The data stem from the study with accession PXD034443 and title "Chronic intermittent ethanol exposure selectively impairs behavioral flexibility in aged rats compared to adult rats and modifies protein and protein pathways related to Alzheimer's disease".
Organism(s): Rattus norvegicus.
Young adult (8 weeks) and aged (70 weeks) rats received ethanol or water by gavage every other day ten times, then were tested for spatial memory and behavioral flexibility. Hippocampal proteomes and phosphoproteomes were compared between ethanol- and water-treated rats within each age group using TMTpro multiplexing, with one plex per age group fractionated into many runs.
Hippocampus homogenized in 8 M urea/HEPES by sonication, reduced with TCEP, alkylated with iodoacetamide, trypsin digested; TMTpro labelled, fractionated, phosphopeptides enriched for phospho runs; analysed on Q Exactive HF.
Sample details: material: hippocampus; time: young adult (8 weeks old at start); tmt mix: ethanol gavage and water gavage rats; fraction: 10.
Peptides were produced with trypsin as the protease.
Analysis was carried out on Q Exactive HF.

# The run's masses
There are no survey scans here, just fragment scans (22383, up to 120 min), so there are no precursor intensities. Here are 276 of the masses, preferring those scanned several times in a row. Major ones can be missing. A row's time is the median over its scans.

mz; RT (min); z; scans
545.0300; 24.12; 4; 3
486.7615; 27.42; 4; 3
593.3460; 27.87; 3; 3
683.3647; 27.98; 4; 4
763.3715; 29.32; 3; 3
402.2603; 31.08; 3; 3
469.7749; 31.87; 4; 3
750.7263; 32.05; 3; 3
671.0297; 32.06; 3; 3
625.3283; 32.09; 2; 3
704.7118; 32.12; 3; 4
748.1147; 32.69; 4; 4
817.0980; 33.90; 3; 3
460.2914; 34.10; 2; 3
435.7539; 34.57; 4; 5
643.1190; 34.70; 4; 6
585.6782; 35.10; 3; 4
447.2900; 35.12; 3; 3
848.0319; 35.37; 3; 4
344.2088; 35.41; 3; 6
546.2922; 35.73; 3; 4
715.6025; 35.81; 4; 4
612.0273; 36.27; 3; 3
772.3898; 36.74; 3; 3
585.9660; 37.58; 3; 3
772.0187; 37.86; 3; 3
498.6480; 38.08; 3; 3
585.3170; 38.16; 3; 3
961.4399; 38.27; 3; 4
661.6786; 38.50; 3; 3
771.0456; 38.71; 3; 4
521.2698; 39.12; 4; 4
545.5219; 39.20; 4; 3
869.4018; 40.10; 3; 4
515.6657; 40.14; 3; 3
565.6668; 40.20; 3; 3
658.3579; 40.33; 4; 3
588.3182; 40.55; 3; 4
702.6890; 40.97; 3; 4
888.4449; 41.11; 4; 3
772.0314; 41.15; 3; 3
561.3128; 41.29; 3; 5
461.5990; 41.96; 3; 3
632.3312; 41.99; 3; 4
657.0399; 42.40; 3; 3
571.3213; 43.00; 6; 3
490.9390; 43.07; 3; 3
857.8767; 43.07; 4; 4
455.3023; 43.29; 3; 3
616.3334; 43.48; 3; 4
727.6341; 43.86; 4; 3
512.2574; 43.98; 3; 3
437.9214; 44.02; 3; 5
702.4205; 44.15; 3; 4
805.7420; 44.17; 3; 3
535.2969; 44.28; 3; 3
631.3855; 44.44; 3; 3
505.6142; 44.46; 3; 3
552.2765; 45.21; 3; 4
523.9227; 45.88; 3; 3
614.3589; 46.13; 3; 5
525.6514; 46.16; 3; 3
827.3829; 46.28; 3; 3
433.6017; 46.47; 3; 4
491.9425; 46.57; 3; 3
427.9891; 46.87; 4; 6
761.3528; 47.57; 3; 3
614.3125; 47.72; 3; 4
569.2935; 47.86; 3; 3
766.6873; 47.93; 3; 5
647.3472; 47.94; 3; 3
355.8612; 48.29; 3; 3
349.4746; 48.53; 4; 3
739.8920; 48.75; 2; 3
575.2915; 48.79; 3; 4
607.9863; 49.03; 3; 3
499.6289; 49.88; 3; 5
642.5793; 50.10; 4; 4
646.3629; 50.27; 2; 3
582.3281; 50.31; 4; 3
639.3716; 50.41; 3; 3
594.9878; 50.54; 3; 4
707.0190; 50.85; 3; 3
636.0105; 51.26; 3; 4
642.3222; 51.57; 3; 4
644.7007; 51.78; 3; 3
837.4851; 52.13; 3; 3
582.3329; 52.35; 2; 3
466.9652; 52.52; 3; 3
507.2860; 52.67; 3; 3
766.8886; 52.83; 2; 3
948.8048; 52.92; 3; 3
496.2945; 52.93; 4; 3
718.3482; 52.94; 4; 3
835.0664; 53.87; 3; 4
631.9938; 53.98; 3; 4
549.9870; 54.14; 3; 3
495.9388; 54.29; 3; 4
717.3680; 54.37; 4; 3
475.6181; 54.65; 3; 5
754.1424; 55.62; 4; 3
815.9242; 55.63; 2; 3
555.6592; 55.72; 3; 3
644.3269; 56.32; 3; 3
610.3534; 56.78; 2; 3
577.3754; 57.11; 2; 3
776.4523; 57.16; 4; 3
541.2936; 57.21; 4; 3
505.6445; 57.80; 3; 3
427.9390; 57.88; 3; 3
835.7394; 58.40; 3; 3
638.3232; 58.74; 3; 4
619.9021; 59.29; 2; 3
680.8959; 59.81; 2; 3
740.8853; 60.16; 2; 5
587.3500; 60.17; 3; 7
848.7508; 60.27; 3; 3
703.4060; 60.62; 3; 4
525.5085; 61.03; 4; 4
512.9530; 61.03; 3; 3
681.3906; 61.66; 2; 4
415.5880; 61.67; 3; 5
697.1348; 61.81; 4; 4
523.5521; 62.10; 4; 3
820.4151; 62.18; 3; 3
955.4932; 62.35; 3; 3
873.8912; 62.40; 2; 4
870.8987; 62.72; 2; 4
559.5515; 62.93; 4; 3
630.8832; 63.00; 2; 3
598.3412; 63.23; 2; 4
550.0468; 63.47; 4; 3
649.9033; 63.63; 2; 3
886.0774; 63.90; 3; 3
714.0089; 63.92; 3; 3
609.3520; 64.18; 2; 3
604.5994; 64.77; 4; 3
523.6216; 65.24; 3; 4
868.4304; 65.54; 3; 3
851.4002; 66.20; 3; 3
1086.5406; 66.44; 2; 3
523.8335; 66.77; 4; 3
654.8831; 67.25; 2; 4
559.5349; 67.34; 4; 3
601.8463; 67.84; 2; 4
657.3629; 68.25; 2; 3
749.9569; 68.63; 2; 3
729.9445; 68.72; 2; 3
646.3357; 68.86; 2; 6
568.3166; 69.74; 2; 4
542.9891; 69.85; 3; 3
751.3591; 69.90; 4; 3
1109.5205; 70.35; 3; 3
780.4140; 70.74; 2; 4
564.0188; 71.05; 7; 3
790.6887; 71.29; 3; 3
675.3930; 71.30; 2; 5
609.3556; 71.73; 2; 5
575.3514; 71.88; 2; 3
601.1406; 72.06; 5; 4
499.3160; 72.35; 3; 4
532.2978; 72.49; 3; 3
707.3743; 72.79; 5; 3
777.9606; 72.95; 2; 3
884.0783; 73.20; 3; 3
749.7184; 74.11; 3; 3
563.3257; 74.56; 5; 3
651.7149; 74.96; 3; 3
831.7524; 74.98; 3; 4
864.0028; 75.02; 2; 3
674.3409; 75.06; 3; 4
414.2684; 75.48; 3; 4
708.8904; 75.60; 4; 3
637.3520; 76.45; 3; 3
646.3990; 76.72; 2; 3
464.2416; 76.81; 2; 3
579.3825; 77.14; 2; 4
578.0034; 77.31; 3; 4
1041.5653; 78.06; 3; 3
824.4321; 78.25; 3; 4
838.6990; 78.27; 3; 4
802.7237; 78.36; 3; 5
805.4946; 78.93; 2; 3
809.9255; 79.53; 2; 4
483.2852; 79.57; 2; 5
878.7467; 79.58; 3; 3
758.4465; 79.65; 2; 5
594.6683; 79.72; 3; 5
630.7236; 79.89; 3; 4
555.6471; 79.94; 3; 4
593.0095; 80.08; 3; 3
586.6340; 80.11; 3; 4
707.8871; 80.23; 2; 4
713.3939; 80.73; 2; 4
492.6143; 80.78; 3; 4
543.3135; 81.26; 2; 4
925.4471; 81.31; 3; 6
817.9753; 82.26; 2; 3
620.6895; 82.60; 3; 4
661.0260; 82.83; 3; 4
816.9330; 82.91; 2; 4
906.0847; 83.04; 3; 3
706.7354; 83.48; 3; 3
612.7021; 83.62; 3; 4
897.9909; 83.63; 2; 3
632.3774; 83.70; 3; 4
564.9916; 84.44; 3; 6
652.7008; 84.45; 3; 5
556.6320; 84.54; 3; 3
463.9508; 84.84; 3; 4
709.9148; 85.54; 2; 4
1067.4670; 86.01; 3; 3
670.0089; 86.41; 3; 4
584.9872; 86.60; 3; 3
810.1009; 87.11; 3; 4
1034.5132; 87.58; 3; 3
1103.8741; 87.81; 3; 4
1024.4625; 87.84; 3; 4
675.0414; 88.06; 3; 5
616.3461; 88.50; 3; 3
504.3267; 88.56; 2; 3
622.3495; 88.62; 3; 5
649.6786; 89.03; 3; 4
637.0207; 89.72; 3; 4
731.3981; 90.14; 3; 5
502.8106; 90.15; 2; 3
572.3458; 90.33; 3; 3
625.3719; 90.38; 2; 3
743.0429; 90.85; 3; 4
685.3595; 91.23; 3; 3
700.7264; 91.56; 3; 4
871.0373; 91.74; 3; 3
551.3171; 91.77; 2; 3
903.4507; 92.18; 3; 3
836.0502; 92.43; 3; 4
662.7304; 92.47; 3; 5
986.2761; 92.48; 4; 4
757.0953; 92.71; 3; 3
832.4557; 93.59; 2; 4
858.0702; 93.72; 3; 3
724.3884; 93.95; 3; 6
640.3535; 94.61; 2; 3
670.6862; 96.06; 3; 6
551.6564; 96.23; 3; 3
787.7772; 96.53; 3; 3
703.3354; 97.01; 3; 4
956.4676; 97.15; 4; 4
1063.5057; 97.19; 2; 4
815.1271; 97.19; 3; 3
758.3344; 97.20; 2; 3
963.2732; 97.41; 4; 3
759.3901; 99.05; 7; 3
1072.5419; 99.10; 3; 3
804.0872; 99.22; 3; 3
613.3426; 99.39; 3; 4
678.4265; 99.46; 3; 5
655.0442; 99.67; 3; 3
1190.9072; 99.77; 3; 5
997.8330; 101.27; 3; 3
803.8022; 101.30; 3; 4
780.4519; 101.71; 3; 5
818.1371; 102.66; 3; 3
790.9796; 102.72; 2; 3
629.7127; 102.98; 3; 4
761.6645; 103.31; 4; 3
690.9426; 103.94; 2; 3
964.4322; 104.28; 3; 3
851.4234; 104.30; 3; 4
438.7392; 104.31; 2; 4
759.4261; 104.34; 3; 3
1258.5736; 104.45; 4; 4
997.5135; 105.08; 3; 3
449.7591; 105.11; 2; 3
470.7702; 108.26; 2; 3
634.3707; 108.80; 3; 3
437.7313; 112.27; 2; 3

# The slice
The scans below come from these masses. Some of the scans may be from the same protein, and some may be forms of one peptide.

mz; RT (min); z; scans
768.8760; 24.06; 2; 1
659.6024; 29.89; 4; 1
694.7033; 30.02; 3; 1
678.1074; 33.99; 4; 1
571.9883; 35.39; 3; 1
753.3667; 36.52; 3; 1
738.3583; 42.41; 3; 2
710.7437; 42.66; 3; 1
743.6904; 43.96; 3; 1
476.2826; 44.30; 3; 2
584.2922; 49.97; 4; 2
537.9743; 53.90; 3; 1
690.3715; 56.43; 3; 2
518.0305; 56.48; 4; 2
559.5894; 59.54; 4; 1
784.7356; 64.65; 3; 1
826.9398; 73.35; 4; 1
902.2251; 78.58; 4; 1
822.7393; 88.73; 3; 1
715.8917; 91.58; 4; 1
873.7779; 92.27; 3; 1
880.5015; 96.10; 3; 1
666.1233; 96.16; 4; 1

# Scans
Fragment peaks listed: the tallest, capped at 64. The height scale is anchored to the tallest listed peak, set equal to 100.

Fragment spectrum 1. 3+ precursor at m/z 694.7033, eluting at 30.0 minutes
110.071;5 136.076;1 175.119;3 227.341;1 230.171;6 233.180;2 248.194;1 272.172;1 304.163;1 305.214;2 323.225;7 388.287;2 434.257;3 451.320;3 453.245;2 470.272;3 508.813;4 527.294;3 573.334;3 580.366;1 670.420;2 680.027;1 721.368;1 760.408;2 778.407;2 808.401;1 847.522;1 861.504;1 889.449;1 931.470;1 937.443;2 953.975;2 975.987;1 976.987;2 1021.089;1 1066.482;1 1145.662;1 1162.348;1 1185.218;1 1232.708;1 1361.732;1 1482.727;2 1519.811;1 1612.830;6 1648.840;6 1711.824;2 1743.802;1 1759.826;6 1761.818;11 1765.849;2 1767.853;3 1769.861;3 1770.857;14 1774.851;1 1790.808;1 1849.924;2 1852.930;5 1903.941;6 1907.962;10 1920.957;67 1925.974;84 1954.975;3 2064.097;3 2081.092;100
Leading candidate: [TMTpro]-EEGTSEEGK[TMTpro]GPPTR
Posterior probability: 90%
Fragment matches: y1 = 175.119; whole tag = 305.214; b1 = 434.257; y4-17 = 453.245; y4 = 470.272; y7^2+ = 508.813; y5 = 527.294; y8^2+ = 573.334; b4 = 721.368; y12^2+ = 760.408; b9^2+ = 778.407; b5 = 808.401; b6 = 937.443; b7 = 1066.482; y8 = 1145.662; y10 = 1361.732; y12 = 1519.811; b10 = 1612.830; y13 = 1648.840

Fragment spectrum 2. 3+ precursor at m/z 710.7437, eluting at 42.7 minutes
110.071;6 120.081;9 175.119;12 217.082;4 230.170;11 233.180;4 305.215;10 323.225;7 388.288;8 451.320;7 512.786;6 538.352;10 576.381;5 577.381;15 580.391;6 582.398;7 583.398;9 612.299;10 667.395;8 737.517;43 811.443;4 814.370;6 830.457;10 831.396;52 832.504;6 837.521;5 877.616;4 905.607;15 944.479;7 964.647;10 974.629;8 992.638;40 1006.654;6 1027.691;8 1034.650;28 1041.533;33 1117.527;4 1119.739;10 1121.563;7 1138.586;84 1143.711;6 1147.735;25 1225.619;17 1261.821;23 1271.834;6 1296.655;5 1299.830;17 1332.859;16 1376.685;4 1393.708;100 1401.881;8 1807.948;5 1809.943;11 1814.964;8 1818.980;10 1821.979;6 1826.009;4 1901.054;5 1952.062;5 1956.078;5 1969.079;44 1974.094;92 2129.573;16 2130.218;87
Leading candidate: [TMTpro]-K[TMTpro]PASPPLPSSQQER
Posterior probability: 99%
Fragment matches: y1 = 175.119; whole tag = 305.215; b1 = 737.517; y7-17 = 814.370; y7 = 831.396; a3 = 877.616; b3 = 905.607; y8 = 944.479; a4 = 964.647; b4-18 = 974.629; b4 = 992.638; y9 = 1041.533; y10-17 = 1121.563; y10 = 1138.586; y11 = 1225.619; a7 = 1271.834; y12 = 1296.655; b7 = 1299.830; y13-17 = 1376.685; y13 = 1393.708; precursor = 2130.218

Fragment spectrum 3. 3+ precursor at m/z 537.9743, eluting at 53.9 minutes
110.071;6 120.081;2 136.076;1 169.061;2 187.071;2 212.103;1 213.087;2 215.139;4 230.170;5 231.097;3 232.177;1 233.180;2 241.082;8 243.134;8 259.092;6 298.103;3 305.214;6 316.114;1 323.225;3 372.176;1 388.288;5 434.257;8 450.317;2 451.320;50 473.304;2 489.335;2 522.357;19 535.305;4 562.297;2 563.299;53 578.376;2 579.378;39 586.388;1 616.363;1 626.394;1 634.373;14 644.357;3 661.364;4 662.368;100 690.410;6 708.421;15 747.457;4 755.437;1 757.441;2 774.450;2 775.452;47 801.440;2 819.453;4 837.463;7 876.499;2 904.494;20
Leading candidate: [TMTpro]-EEVLEEGAK[TMTpro]
Posterior probability: 99%
Fragment matches: int. EG-18 = 169.061; int. EG = 187.071; int. LE-28 = 215.139; int. EE-28 = 231.097; int. EE-18 = 241.082; int. LE = 243.134; int. EE = 259.092; int. EEG-18 = 298.103; whole tag = 305.214; int. EEG = 316.114; int. LEE = 372.176; b1 = 434.257; y1 = 451.320; y2 = 522.357; a2 = 535.305; b2 = 563.299; y3 = 579.378; a3 = 634.373; b3-18 = 644.357; b3 = 662.368; y4-18 = 690.410; y4 = 708.421; a4 = 747.457; b4-18 = 757.441; b4 = 775.452; y5-18 = 819.453; y5 = 837.463; a5 = 876.499; b5 = 904.494

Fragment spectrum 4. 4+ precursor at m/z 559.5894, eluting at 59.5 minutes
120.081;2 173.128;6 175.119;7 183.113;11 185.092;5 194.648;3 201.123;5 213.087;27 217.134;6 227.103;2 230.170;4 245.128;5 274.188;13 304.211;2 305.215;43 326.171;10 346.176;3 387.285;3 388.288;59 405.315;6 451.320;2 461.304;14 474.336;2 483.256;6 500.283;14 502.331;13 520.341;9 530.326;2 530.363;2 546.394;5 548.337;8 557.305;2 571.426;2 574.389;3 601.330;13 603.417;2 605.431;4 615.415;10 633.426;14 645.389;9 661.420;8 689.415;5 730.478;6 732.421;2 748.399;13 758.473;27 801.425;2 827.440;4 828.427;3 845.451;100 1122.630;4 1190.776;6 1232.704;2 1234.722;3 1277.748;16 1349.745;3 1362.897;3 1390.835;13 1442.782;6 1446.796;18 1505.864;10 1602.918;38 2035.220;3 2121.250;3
Leading candidate: LSK[TMTpro]PDLK[TMTpro]PFTPEVR
Posterior probability: 99%
Fragment matches: imm F = 120.081; a2 = 173.128; y1 = 175.119; b2-18 = 183.113; int. PD-28 = 185.092; b2 = 201.123; int. PD = 213.087; int. PF-28 = 217.134; int. PE = 227.103; int. PF = 245.128; y2 = 274.188; whole tag = 305.215; int. PDL = 326.171; int. PFT = 346.176; y4-17 = 483.256; y4 = 500.283; int. SK[TMTpro]-18 = 502.331; int. SK[TMTpro] = 520.341; int. K[TMTpro]P = 530.363; int. LK[TMTpro] = 546.394; y5 = 601.330; a3 = 605.431; b3-18 = 615.415; b3 = 633.426; int. K[TMTpro]PD = 645.389; int. DLK[TMTpro] = 661.420; b4 = 730.478; int. SK[TMTpro]PD = 732.421; y6 = 748.399; int. K[TMTpro]PDL = 758.473; y7-18 = 827.440; y7-17 = 828.427; y7 = 845.451; y8 = 1277.748; y9 = 1390.835; y10 = 1505.864; y11 = 1602.918; y12 = 2035.220

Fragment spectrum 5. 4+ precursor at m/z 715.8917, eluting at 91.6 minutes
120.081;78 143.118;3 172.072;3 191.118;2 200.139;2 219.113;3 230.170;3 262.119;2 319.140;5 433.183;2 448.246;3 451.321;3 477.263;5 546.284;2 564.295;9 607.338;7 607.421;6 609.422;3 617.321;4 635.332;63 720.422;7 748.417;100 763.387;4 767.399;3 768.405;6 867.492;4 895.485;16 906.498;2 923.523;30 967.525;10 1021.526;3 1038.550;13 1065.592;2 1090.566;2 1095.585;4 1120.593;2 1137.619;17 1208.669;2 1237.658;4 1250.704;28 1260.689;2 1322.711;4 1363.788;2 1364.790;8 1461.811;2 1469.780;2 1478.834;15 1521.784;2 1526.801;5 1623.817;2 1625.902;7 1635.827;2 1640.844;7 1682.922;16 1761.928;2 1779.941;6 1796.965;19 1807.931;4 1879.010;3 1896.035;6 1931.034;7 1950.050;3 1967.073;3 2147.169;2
Leading candidate: [TMTpro]-GDSALFAVNGFNILVDGGSDRK[TMTpro]
Posterior probability: 99%
Fragment matches: imm F = 120.081; int. NG = 172.072; int. FA-28 = 191.118; int. FA = 219.113; int. FN = 262.119; int. NGF = 319.140; int. NGFN = 433.183; y1 = 451.321; b2 = 477.263; b3-18 = 546.284; b3 = 564.295; a4 = 607.338; y2 = 607.421; b4-18 = 617.321; b4 = 635.332; a5 = 720.422; b5 = 748.417; a6 = 867.492; b6 = 895.485; y6-17 = 906.498; y6 = 923.523; y7-17 = 1021.526; y7 = 1038.550; b8 = 1065.592; y8-17 = 1120.593; y8 = 1137.619; y9 = 1250.704; y10 = 1363.788

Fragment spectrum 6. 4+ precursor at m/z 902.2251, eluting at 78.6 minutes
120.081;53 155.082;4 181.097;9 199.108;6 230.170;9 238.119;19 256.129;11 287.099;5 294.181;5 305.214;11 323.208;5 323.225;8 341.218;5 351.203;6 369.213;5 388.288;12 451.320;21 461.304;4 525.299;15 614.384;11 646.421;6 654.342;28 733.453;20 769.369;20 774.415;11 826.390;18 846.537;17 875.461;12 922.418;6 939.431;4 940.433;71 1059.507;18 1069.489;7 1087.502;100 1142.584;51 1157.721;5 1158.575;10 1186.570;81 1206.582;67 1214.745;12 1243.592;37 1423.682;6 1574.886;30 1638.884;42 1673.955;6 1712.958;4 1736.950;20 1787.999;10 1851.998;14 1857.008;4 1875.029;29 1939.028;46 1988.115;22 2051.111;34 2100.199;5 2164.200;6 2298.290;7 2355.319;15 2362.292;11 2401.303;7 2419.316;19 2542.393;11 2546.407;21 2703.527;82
Leading candidate: [TMTpro]-GYEN[Deamidated]GNFVGPTIISNVK[TMTpro]PSM[Oxidation]TC[Carbamidomethyl]YK[TMTpro]
Posterior probability: 95%
Fragment matches: imm F = 120.081; int. GP = 155.082; int. PT-18 = 181.097; int. PT = 199.108; int. GPT-18 = 238.119; int. GPT = 256.129; int. N[Deamidated]GN = 287.099; whole tag = 305.214; int. GPTI = 369.213; y1 = 451.320; b2 = 525.299; y2 = 614.384; int. NVK[TMTpro] = 646.421; b3 = 654.342; int. SNVK[TMTpro] = 733.453; b4 = 769.369; y3 = 774.415; b5 = 826.390; y4 = 875.461; b6-18 = 922.418; b6 = 940.433; a7 = 1059.507; b7-18 = 1069.489; b7 = 1087.502; y7-64 = 1142.584; a8 = 1158.575; b8 = 1186.570; y7 = 1206.582; b9 = 1243.592; b11-18 = 1423.682; y8-64 = 1574.886; y8 = 1638.884; y9-64 = 1673.955; y10-64 = 1787.999; y10 = 1851.998; y11-64 = 1875.029; y11 = 1939.028; y12-64 = 1988.115

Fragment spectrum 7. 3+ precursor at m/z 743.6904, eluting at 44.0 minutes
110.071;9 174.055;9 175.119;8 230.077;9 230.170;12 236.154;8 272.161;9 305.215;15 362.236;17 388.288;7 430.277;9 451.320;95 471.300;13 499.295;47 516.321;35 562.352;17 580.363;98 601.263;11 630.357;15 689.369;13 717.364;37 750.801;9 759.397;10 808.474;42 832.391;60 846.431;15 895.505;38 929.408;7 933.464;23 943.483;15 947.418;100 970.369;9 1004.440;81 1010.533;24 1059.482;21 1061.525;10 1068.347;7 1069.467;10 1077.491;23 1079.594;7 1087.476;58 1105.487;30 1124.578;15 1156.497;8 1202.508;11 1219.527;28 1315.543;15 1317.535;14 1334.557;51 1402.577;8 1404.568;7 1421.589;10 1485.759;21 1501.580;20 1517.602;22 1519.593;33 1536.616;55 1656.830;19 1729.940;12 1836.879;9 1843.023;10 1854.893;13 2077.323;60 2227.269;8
Leading candidate: [TMTpro]-GHW[Dioxidation]DDGTNDSDLEK[TMTpro]
Posterior probability: 90%
Fragment matches: imm H = 110.071; int. ND = 230.077; whole tag = 305.215; b1 = 362.236; y1 = 451.320; a2 = 471.300; b2 = 499.295; y2-18 = 562.352; y2 = 580.363; b8-18^2+ = 601.263; a3 = 689.369; b3 = 717.364; y4 = 808.474; b4 = 832.391; y5 = 895.505; b5-18 = 929.408; b5 = 947.418; b6 = 1004.440; y6 = 1010.533; a7 = 1077.491; b7-18 = 1087.476; b7 = 1105.487; y7 = 1124.578; b8-17 = 1202.508; b8 = 1219.527; b9-17 = 1317.535; b9 = 1334.557; b10-17 = 1404.568; b10 = 1421.589; b11-17 = 1519.593; b11 = 1536.616

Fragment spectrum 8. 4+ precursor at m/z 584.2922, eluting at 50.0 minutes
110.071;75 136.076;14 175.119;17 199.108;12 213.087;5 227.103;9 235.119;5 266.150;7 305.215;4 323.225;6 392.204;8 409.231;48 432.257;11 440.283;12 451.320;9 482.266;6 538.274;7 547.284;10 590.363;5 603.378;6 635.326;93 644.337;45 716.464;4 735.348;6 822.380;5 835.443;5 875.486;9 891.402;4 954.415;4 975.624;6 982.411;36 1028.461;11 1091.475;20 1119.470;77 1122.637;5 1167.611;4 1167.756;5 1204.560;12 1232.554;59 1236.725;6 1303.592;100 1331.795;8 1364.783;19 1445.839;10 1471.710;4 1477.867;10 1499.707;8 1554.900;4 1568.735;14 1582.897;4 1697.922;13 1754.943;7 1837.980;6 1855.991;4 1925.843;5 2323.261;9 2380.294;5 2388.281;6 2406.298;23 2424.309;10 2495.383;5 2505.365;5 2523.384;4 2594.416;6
Leading candidate: [TMTpro]-AEDDSC[Carbamidomethyl]HLAPVSIPEPHR
Posterior probability: 99%
Fragment matches: imm H = 110.071; y1 = 175.119; int. PE-28 = 199.108; int. PE = 227.103; int. PH = 235.119; whole tag = 305.215; y3-17 = 392.204; y3 = 409.231; y4 = 538.274; y5 = 635.326; b4 = 735.348; b5 = 822.380; y7 = 835.443; a6 = 954.415; b6 = 982.411; a7 = 1091.475; b7 = 1119.470; a8 = 1204.560; b8 = 1232.554; b9 = 1303.592; a11 = 1471.710; b11 = 1499.707; b12-18 = 1568.735

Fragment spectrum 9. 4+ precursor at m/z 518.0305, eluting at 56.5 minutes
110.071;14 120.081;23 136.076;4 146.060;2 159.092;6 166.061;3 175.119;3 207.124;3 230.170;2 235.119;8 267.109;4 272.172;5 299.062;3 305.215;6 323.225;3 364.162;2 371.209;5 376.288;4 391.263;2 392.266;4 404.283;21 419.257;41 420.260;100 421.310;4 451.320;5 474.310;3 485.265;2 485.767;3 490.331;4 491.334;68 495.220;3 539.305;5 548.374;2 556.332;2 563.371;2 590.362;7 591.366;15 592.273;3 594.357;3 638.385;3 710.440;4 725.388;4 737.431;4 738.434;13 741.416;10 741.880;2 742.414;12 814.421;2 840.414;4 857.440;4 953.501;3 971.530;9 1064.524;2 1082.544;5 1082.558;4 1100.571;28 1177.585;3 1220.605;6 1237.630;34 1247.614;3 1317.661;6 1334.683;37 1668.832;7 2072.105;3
Leading candidate: [TMTpro]-VWFPHELDGQGARPR
Posterior probability: 99%
Fragment matches: imm H = 110.071; imm F = 120.081; imm W = 159.092; y1 = 175.119; y2 = 272.172; whole tag = 305.215; int. PHE = 364.162; y7^2+ = 371.209; a1 = 376.288; b1 = 404.283; y9^2+ = 485.265; int. HELD = 495.220; y5-17 = 539.305; y5 = 556.332; b2 = 590.362; int. PHELD = 592.273; b3 = 737.431; y7 = 741.416

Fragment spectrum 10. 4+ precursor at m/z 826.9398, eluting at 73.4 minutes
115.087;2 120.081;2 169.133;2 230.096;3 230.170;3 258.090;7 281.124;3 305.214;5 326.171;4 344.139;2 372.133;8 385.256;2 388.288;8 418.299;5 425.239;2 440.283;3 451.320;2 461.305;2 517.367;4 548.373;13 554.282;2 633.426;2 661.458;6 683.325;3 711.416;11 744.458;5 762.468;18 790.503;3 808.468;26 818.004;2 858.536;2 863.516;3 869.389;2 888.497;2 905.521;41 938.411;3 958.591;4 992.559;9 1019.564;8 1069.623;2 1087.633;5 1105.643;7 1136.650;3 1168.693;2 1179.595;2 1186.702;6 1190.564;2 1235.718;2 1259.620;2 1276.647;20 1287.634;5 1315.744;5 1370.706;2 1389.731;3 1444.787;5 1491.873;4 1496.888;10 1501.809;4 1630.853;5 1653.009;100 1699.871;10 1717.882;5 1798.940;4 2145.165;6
Leading candidate: ETVK[TMTpro]PVEVEEGESVVLPC[Carbamidomethyl]NPPPSAAPLR
Posterior probability: 99%
Fragment matches: int. PC[Carbamidomethyl]-28 = 230.096; int. PC[Carbamidomethyl] = 258.090; whole tag = 305.214; int. PVE = 326.171; int. PC[Carbamidomethyl]N = 372.133; y3 = 385.256; int. PVEV = 425.239; int. PVEVE = 554.282; int. TVK[TMTpro] = 633.426; int. PVEVEE = 683.325; y7 = 711.416; b4-18 = 744.458; b4 = 762.468; y8 = 808.468; y9-17 = 888.497; y9 = 905.521; b6 = 958.591; y10 = 1019.564; b7-18 = 1069.623; b7 = 1087.633; b8-18 = 1168.693; y11 = 1179.595; b8 = 1186.702; y12-17 = 1259.620; y12 = 1276.647; b9 = 1315.744; y13 = 1389.731; b10 = 1444.787; b11 = 1501.809; b12 = 1630.853; b13-18 = 1699.871; b13 = 1717.882; b14-18 = 1798.940

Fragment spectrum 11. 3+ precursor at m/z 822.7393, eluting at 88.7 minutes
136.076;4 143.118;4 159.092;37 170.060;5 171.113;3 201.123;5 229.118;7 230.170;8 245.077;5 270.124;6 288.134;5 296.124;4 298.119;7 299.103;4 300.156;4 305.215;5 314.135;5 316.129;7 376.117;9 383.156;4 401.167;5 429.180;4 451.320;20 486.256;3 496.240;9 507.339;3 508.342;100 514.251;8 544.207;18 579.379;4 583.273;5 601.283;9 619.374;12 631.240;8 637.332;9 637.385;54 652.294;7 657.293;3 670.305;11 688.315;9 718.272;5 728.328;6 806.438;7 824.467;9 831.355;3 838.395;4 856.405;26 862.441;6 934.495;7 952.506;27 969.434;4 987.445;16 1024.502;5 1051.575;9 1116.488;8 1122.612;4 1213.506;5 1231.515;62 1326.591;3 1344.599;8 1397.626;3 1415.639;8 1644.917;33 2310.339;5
Leading candidate: SPESLSSPAMEDLAVEWEGK[TMTpro]
Posterior probability: 99%
Fragment matches: int. AV-28 = 143.118; imm W = 159.092; int. AV = 171.113; int. SL = 201.123; int. DL = 229.118; int. ED = 245.077; int. EW-28 = 288.134; b3-18 = 296.124; int. EW-18 = 298.119; int. DLA = 300.156; whole tag = 305.215; b3 = 314.135; int. EW = 316.129; int. MED = 376.117; b4-18 = 383.156; b4 = 401.167; int. PAME = 429.180; y1 = 451.320; a5 = 486.256; b5-18 = 496.240; y2 = 508.342; b5 = 514.251; int. PAMED = 544.207; b6-18 = 583.273; b6 = 601.283; y3-18 = 619.374; y3 = 637.385; int. PAMEDL = 657.293; b7-18 = 670.305; b7 = 688.315; y4-17 = 806.438; b9-18 = 838.395; b9 = 856.405; y5-18 = 934.495; y5 = 952.506; b10-18 = 969.434; b10 = 987.445; y6 = 1051.575; b11 = 1116.488; y7 = 1122.612; b12-18 = 1213.506; b12 = 1231.515; b13-18 = 1326.591; b13 = 1344.599; b14-18 = 1397.626; b14 = 1415.639

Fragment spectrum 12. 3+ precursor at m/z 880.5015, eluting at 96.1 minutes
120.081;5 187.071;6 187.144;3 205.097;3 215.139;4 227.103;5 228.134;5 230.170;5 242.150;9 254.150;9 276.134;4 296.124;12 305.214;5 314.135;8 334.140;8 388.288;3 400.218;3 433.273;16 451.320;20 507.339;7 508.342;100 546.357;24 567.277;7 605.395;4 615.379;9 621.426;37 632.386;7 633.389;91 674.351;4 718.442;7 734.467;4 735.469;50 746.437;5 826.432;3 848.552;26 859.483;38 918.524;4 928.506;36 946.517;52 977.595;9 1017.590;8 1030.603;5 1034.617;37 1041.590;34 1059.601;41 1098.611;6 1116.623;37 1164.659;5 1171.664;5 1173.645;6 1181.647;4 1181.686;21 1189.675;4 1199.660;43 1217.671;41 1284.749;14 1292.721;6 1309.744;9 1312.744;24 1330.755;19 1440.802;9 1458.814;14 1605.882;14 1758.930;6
Leading candidate: [TMTpro]-QLSPESLGTLQFGELNLGK[TMTpro]
Posterior probability: 99%
Fragment matches: imm F = 120.081; int. GE = 187.071; int. TL-28 = 187.144; int. FG = 205.097; int. TL = 215.139; int. PE = 227.103; int. LN = 228.134; int. LQ = 242.150; int. QF = 276.134; int. SPE-18 = 296.124; whole tag = 305.214; int. SPE = 314.135; int. FGE = 334.140; int. GTLQ = 400.218; b1 = 433.273; y1 = 451.320; y2 = 508.342; b2 = 546.357; a3 = 605.395; b3-18 = 615.379; y3 = 621.426; b3 = 633.389; y4-17 = 718.442; y4 = 735.469; y5 = 848.552; b5 = 859.483; a6 = 918.524; b6-18 = 928.506; b6 = 946.517; y6 = 977.595; y7-17 = 1017.590; y7 = 1034.617; b7-18 = 1041.590; b7 = 1059.601; b8-18 = 1098.611; b8 = 1116.623; y8-17 = 1164.659; y8 = 1181.686; a9 = 1189.675; b9-18 = 1199.660; b9 = 1217.671; y9-17 = 1292.721; y9 = 1309.744; b10-18 = 1312.744; b10 = 1330.755; b11-18 = 1440.802; b11 = 1458.814; b12 = 1605.882

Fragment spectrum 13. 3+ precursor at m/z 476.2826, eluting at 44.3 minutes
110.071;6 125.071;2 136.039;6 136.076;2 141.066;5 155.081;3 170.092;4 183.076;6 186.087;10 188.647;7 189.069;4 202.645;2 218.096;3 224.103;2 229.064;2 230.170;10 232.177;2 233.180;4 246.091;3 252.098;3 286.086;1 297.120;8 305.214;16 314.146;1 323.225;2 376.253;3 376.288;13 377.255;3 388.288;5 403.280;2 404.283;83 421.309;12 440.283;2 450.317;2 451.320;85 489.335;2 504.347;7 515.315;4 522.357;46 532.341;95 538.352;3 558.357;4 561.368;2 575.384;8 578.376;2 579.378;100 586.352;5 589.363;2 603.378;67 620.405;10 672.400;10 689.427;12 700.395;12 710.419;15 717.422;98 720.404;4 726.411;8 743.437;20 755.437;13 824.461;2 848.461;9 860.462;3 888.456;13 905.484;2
Leading candidate: [TMTpro]-VQANMGAK[TMTpro]
Posterior probability: 99%
Fragment matches: int. AN = 186.087; int. MG = 189.069; int. NM-28 = 218.096; int. NM = 246.091; whole tag = 305.214; int. QAN = 314.146; a1 = 376.288; b1 = 404.283; y1 = 451.320; a2 = 504.347; b2-17 = 515.315; y2 = 522.357; b2 = 532.341; y3-18 = 561.368; a3 = 575.384; y3 = 579.378; b3-17 = 586.352; b3 = 603.378; a4 = 689.427; b4-17 = 700.395; y4 = 710.419; b4 = 717.422; y5 = 824.461; b5 = 848.461; b6-17 = 888.456; b6 = 905.484

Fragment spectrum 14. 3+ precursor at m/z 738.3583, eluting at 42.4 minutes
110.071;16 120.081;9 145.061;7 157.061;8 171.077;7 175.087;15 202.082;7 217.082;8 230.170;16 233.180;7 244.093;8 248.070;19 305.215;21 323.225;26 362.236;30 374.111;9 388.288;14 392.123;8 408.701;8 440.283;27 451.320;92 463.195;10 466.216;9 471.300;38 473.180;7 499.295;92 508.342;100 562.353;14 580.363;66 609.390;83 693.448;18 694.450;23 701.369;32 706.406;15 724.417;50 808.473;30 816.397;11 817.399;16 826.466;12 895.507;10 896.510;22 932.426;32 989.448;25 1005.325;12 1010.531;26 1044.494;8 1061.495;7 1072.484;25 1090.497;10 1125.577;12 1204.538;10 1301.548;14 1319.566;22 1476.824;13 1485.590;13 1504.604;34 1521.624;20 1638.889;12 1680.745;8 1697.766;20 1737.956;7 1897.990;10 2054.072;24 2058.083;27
Compared with scan 7, this peptide measures about 16.00 Da lighter. Shared peaks include scan 7's b1, b2, y1, y2, y4, y5 and y6. Shifted by that mass: that scan's b3 to 701.369, b4 to 816.397.
Leading candidate: [TMTpro]-GHW[Oxidation]DDGTNDSDLEK[TMTpro]
Posterior probability: 90%
Fragment matches: imm H = 110.071; whole tag = 305.215; b1 = 362.236; b4^2+ = 408.701; y1 = 451.320; b5^2+ = 466.216; a2 = 471.300; b2 = 499.295; y2-18 = 562.353; y2 = 580.363; y3 = 693.448; b3 = 701.369; y4 = 808.473; b4 = 816.397; y5 = 895.507; y6 = 1010.531; b9-17 = 1301.548

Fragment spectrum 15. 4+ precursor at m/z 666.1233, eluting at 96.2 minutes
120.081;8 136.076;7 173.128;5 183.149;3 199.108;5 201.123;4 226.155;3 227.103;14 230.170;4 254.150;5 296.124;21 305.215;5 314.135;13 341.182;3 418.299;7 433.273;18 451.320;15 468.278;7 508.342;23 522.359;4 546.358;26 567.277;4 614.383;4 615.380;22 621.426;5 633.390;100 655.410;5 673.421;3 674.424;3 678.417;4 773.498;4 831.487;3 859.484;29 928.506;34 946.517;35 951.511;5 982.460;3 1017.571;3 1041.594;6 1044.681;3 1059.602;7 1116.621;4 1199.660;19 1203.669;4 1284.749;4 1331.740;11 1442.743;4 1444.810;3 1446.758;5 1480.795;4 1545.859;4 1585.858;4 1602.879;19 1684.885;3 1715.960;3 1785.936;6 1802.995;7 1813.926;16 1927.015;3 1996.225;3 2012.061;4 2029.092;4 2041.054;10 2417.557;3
Against scan 12, the neutral mass is about 21.98 Da heavier. Recurring here: that scan's b3, b5, b6, b7, b8, y1, y2 and y3. Moved by the same mass: scan 12's y8 to 1203.669.
Leading candidate: [TMTpro]-QLSPESLGTLQFGELNLGK[TMTpro], carrying a sodium ion in place of a proton (+21.982 Da) at an undetermined site
Posterior probability: 90%
Fragment matches: imm F = 120.081; int. LS-28 = 173.128; int. PE-28 = 199.108; int. LS = 201.123; int. PE = 227.103; int. SPE-18 = 296.124; whole tag = 305.215; int. SPE = 314.135; b1 = 433.273; y1 = 451.320; y2 = 508.342; b2 = 546.358; b3-18 = 615.380; y3 = 621.426; b3 = 633.390; a5 = 831.487; b5 = 859.484; b6-18 = 928.506; b6 = 946.517; b7-18 = 1041.594; b7 = 1059.602; b8 = 1116.621; b9-18 = 1199.660; y8 = 1203.669; y10 = 1444.810; y11 = 1545.859; y12-17 = 1585.858; y12 = 1602.879; y13 = 1715.960; a14 = 1785.936; y14 = 1802.995; b14 = 1813.926; b15 = 1927.015; y16-17 = 2012.061; y16 = 2029.092; b16 = 2041.054

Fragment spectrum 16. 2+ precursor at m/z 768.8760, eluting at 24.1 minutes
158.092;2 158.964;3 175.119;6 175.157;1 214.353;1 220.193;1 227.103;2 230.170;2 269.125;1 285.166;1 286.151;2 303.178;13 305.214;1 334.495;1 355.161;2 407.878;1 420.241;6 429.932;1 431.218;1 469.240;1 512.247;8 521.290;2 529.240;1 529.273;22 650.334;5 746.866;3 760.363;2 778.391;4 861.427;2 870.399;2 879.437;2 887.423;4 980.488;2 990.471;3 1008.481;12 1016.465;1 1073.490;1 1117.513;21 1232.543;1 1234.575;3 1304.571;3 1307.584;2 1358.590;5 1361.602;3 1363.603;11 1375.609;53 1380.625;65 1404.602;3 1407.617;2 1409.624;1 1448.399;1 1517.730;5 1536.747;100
Leading candidate: [TMTpro]-DTEQTEPEQR
Posterior probability: 99%
Fragment matches: y1-17 = 158.092; y1 = 175.119; y2-18 = 285.166; y2-17 = 286.151; y2 = 303.178; whole tag = 305.214; int. PEQ = 355.161; b1 = 420.241; y4-17 = 512.247; b2 = 521.290; y4 = 529.273; b3 = 650.334; precursor-17^2+ = 760.363; b4 = 778.391; b5-18 = 861.427; y7-17 = 870.399; b5 = 879.437; y7 = 887.423; a6 = 980.488; b6-18 = 990.471; b6 = 1008.481; y8 = 1016.465; y9 = 1117.513; b8 = 1234.575; precursor = 1536.747

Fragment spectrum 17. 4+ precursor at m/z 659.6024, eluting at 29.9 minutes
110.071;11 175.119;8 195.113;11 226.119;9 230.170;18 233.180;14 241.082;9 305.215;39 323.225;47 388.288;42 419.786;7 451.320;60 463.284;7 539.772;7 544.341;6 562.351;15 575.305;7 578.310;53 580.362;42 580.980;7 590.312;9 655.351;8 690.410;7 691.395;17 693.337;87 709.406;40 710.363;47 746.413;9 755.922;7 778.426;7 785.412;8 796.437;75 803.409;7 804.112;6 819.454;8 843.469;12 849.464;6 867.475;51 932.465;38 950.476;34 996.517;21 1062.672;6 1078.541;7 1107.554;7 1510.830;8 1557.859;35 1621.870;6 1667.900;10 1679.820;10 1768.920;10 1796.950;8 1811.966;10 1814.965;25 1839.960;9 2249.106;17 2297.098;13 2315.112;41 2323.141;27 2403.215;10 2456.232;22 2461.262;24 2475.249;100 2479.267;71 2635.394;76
Leading candidate: GTDDK[TMTpro]EQK[TMTpro]EEASEEK[TMTpro]
Posterior probability: 99%
Fragment matches: whole tag = 305.215; y1 = 451.320; b7^2+ = 539.772; y2-18 = 562.351; y2 = 580.362; b10^3+ = 590.312; precursor-17^4+ = 655.351; int. K[TMTpro]EQ = 690.410; y3-18 = 691.395; y3 = 709.406; b8^2+ = 755.922; y4-18 = 778.426; y4 = 796.437; int. EQK[TMTpro]E = 819.454; y9^2+ = 843.469; y5-18 = 849.464; y5 = 867.475; b6-18 = 932.465; b6 = 950.476; y6 = 996.517; b7 = 1078.541; y7-18 = 1107.554; b8 = 1510.830; y8 = 1557.859; b9-18 = 1621.870; y9-18 = 1667.900; b10 = 1768.920; y10-18 = 1796.950; a11 = 1811.966; y10 = 1814.965; b11 = 1839.960; precursor = 2635.394

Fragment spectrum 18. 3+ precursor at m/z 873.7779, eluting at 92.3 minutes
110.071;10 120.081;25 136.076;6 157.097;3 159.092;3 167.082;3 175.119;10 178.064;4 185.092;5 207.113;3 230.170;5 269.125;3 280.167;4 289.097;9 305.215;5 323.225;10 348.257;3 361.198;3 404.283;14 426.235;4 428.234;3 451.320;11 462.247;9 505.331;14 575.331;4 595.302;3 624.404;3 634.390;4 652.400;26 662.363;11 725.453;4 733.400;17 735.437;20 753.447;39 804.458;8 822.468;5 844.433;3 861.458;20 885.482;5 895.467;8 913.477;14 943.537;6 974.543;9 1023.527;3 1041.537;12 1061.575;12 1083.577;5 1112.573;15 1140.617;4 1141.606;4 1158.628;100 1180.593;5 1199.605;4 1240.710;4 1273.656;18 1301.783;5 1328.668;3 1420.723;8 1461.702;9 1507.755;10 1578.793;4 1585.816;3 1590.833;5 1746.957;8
Leading candidate: [TMTpro]-VTFTC[Carbamidomethyl]QASFDPSLQASITWR
Posterior probability: 99%
Fragment matches: imm F = 120.081; int. PS-28 = 157.097; imm W = 159.092; int. PS-18 = 167.082; y1 = 175.119; int. PS = 185.092; int. C[Carbamidomethyl]Q = 289.097; whole tag = 305.215; y2 = 361.198; b1 = 404.283; int. PSLQ = 426.235; y3 = 462.247; b2 = 505.331; y4 = 575.331; a3 = 624.404; b3-18 = 634.390; b3 = 652.400; y5 = 662.363; a4 = 725.453; y6 = 733.400; b4-18 = 735.437; b4 = 753.447; y7-17 = 844.433; y7 = 861.458; a5 = 885.482; b5-18 = 895.467; b5 = 913.477; y8 = 974.543; b6-18 = 1023.527; b6 = 1041.537; y9 = 1061.575; b7 = 1112.573; y10-18 = 1140.617; y10-17 = 1141.606; y10 = 1158.628; b8 = 1199.605; y11 = 1273.656; b9-18 = 1328.668; y12 = 1420.723; b10 = 1461.702; y13 = 1507.755; y14 = 1578.793

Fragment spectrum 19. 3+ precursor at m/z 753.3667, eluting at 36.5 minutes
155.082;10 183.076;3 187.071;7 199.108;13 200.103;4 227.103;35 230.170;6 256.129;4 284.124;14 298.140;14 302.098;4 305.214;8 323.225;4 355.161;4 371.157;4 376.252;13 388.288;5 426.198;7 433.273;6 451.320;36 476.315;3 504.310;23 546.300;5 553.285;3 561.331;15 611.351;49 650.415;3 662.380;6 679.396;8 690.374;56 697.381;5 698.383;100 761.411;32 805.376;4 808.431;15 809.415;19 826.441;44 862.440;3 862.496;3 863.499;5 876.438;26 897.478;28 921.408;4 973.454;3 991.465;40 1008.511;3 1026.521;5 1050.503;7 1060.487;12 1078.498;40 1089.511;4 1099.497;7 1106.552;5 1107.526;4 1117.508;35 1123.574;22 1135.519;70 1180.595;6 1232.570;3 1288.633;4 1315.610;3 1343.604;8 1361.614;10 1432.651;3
Leading candidate: [TMTpro]-AGAGEADDSGPEAQSC[Carbamidomethyl]K[TMTpro]
Posterior probability: 99%
Fragment matches: int. GP = 155.082; int. GE = 187.071; int. PE-28 = 199.108; int. AQ = 200.103; int. PE = 227.103; int. GPE = 284.124; int. PEA = 298.140; int. ADD = 302.098; whole tag = 305.214; int. GPEA = 355.161; int. SGPE = 371.157; b1 = 376.252; int. PEAQ = 426.198; b2 = 433.273; y1 = 451.320; a3 = 476.315; b3 = 504.310; y7-18^2+ = 553.285; b4 = 561.331; y2 = 611.351; a5 = 662.380; b5 = 690.374; y3 = 698.383; b6 = 761.411; y4-18 = 808.431; y4-17 = 809.415; y4 = 826.441; b7 = 876.438; y5 = 897.478; b8-18 = 973.454; b8 = 991.465; y6-18 = 1008.511; y6 = 1026.521; a9 = 1050.503; b9-18 = 1060.487; b9 = 1078.498; y7-17 = 1106.552; a10 = 1107.526; b10-18 = 1117.508; y7 = 1123.574; b10 = 1135.519; y8 = 1180.595; b11 = 1232.570; b12-18 = 1343.604; b12 = 1361.614; b13 = 1432.651

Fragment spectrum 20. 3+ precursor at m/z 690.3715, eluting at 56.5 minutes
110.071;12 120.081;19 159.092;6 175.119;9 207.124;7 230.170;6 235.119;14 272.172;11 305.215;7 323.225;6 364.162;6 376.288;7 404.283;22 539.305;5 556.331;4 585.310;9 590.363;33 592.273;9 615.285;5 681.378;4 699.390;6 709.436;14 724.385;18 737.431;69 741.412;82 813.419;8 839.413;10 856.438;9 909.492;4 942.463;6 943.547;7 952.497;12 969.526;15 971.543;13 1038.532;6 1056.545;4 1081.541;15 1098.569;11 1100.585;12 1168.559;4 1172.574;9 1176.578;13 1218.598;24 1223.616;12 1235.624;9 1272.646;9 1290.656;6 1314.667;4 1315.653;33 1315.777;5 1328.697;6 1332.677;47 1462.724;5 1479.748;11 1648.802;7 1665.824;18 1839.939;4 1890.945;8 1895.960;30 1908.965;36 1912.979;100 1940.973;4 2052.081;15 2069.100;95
The same neutral mass as scan 9, at another charge and at about the same time. Shared peaks include scan 9's b1, b2, b3, y1, y2, y5 and y7.
Leading candidate: [TMTpro]-VWFPHELDGQGARPR
Posterior probability: 99%
Fragment matches: imm H = 110.071; imm F = 120.081; imm W = 159.092; y1 = 175.119; int. PH-28 = 207.124; int. PH = 235.119; y2 = 272.172; whole tag = 305.215; int. PHE = 364.162; a1 = 376.288; b1 = 404.283; y5-17 = 539.305; y5 = 556.331; b2 = 590.363; int. PHELD = 592.273; a3 = 709.436; y7-17 = 724.385; b3 = 737.431; y7 = 741.412; y8-17 = 839.413; y8 = 856.438; a5 = 943.547; y9-17 = 952.497; y9 = 969.526; b5 = 971.543; y10-17 = 1081.541; y10 = 1098.569; b6 = 1100.585; y11-17 = 1218.598; y11 = 1235.624; y12-18 = 1314.667; y12-17 = 1315.653; b8 = 1328.697; y12 = 1332.677; y13-17 = 1462.724; y13 = 1479.748; y14-17 = 1648.802; y14 = 1665.824; precursor = 2069.100

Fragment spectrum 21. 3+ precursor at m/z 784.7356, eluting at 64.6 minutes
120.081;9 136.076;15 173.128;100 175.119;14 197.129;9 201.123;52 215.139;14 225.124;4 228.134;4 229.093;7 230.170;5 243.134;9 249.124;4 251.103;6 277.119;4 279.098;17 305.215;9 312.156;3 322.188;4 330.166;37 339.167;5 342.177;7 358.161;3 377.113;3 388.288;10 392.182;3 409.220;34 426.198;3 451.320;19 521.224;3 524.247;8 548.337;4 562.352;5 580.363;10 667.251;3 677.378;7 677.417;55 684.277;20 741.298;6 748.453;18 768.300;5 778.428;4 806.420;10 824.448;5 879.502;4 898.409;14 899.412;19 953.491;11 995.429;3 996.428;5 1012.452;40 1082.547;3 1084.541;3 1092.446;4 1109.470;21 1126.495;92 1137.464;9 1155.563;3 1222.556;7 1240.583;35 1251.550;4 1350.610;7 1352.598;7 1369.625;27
Leading candidate: YDIEFEDK[TMTpro]EMAPEK[TMTpro]
Posterior probability: 99%
Fragment matches: imm F = 120.081; imm Y = 136.076; a2 = 251.103; b2 = 279.098; whole tag = 305.215; b3 = 392.182; y1 = 451.320; b4 = 521.224; y2-18 = 562.352; y2 = 580.363; y3 = 677.417; y4 = 748.453

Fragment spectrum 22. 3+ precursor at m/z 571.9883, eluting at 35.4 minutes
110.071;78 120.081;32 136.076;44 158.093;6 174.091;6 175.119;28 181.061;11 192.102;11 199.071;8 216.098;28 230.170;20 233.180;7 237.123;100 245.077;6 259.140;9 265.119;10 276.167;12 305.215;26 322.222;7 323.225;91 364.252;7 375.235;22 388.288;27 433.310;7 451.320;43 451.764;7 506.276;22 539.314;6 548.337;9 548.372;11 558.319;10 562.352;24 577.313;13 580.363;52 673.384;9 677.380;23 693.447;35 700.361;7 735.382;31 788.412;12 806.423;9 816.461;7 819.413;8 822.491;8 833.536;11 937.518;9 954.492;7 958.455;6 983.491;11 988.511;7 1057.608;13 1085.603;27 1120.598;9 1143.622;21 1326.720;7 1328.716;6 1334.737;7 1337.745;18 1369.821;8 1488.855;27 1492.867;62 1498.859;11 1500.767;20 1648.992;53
Leading candidate: SQEK[TMTpro]DELEK[TMTpro]
Posterior probability: 99%
Fragment matches: b2-17 = 199.071; b2 = 216.098; whole tag = 305.215; y1-18 = 433.310; y1 = 451.320; y2-18 = 562.352; y2 = 580.363; y3 = 693.447; y4 = 822.491; y5 = 937.518; y6 = 1369.821; y7 = 1498.859

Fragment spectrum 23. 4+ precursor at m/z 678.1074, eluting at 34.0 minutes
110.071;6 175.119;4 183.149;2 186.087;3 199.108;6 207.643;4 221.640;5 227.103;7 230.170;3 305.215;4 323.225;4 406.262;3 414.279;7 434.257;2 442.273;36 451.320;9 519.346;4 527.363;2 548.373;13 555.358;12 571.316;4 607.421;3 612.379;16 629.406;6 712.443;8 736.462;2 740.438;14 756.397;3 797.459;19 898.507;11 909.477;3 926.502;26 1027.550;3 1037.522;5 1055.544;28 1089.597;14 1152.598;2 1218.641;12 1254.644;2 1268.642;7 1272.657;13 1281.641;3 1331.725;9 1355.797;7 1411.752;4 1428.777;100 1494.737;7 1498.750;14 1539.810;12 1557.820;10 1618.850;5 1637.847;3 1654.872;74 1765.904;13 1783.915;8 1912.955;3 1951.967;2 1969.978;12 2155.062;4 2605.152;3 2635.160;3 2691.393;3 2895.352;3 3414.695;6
Leading candidate: [TMTpro]-HIGQGEEPEPLESHEEK[TMTpro]R
Posterior probability: 99%
Fragment matches: imm H = 110.071; y1 = 175.119; int. GQ = 186.087; int. EP-28 = 199.108; b1^2+ = 221.640; int. EP = 227.103; whole tag = 305.215; a1 = 414.279; b1 = 442.273; a2 = 527.363; b2 = 555.358; y2 = 607.421; b3 = 612.379; a4 = 712.443; y3 = 736.462; b4 = 740.438; b5 = 797.459; a6 = 898.507; b6-17 = 909.477; b6 = 926.502; a7 = 1027.550; b7 = 1055.544; y6 = 1089.597; b8 = 1152.598; y7 = 1218.641; b9 = 1281.641; y8 = 1331.725; y9-17 = 1411.752; y9 = 1428.777; y10-18 = 1539.810; y10 = 1557.820; y11-17 = 1637.847; y11 = 1654.872; y12-18 = 1765.904; y12 = 1783.915; y13 = 1912.955; y14-18 = 1951.967; y14 = 1969.978; y16 = 2155.062

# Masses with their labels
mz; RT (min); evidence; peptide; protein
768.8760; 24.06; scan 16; [TMTpro]-DTEQTEPEQR; Map1a
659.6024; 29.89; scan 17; GTDDK[TMTpro]EQK[TMTpro]EEASEEK[TMTpro]; Map1a
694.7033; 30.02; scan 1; [TMTpro]-EEGTSEEGK[TMTpro]GPPTR; Map1a
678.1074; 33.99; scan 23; [TMTpro]-HIGQGEEPEPLESHEEK[TMTpro]R; Cracd
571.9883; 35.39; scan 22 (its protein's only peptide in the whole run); SQEK[TMTpro]DELEK[TMTpro]; Acin1 (rests on one peptide)
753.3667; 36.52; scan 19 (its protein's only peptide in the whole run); [TMTpro]-AGAGEADDSGPEAQSC[Carbamidomethyl]K[TMTpro]; Arhgef4 (rests on one peptide)
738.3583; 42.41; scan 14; [TMTpro]-GHW[Oxidation]DDGTNDSDLEK[TMTpro]; Map1a
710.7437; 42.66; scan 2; [TMTpro]-K[TMTpro]PASPPLPSSQQER; Cracd
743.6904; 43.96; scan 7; [TMTpro]-GHW[Dioxidation]DDGTNDSDLEK[TMTpro]; Map1a
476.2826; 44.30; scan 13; [TMTpro]-VQANMGAK[TMTpro]; Aldh6a1
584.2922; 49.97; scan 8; [TMTpro]-AEDDSC[Carbamidomethyl]HLAPVSIPEPHR; Map1a
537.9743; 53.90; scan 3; [TMTpro]-EEVLEEGAK[TMTpro]; Map1a
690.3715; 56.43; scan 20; [TMTpro]-VWFPHELDGQGARPR; Map1a
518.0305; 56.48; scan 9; [TMTpro]-VWFPHELDGQGARPR; Map1a
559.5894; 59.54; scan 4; LSK[TMTpro]PDLK[TMTpro]PFTPEVR; Map1a
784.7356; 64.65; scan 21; YDIEFEDK[TMTpro]EMAPEK[TMTpro]; L1cam
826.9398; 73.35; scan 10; ETVK[TMTpro]PVEVEEGESVVLPC[Carbamidomethyl]NPPPSAAPLR; L1cam
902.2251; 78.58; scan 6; [TMTpro]-GYEN[Deamidated]GNFVGPTIISNVK[TMTpro]PSM[Oxidation]TC[Carbamidomethyl]YK[TMTpro]; Aldh6a1
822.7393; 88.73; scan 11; SPESLSSPAMEDLAVEWEGK[TMTpro]; Map1a
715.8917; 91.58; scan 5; [TMTpro]-GDSALFAVNGFNILVDGGSDRK[TMTpro]; Map1a
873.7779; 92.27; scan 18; [TMTpro]-VTFTC[Carbamidomethyl]QASFDPSLQASITWR; L1cam
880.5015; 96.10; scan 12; [TMTpro]-QLSPESLGTLQFGELNLGK[TMTpro]; Map1a
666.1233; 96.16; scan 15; [TMTpro]-QLSPESLGTLQFGELNLGK[TMTpro] with a sodium ion in place of a proton (+21.982 Da) (unlocalised); Map1a

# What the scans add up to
- Scans 1, 3, 4, 5, 7, 8, 9, 11, 12, 14, 15, 16, 17 and 20: 11 peptides of Microtubule-associated protein 1A (Map1a, P34926). These scans cover residues 48-69, 338-346, 459-472, 1047-1060, 1204-1222, 1231-1248, 1301-1320, 1493-1507, 1673-1687, 1911-1920 and 2068-2081 of its 2774 residues.
- Scans 2 and 23: 2 peptides of Capping protein inhibiting regulator of actin dynamics (Cracd, A0ABK0LCY4). These scans cover residues 211-228 and 1142-1155 of its 1336 residues.
- Scans 6 and 13: 2 peptides of Methylmalonate-semialdehyde/malonate-semialdehyde dehydrogenase [acylating], mitochondrial (Aldh6a1, Q02253). These scans cover residues 280-287 and 392-415 of its 535 residues.
- Scans 10, 18 and 21: 3 peptides of Neural cell adhesion molecule L1 (L1cam, Q05695). These scans cover residues 140-167, 534-553 and 647-660 of its 1259 residues.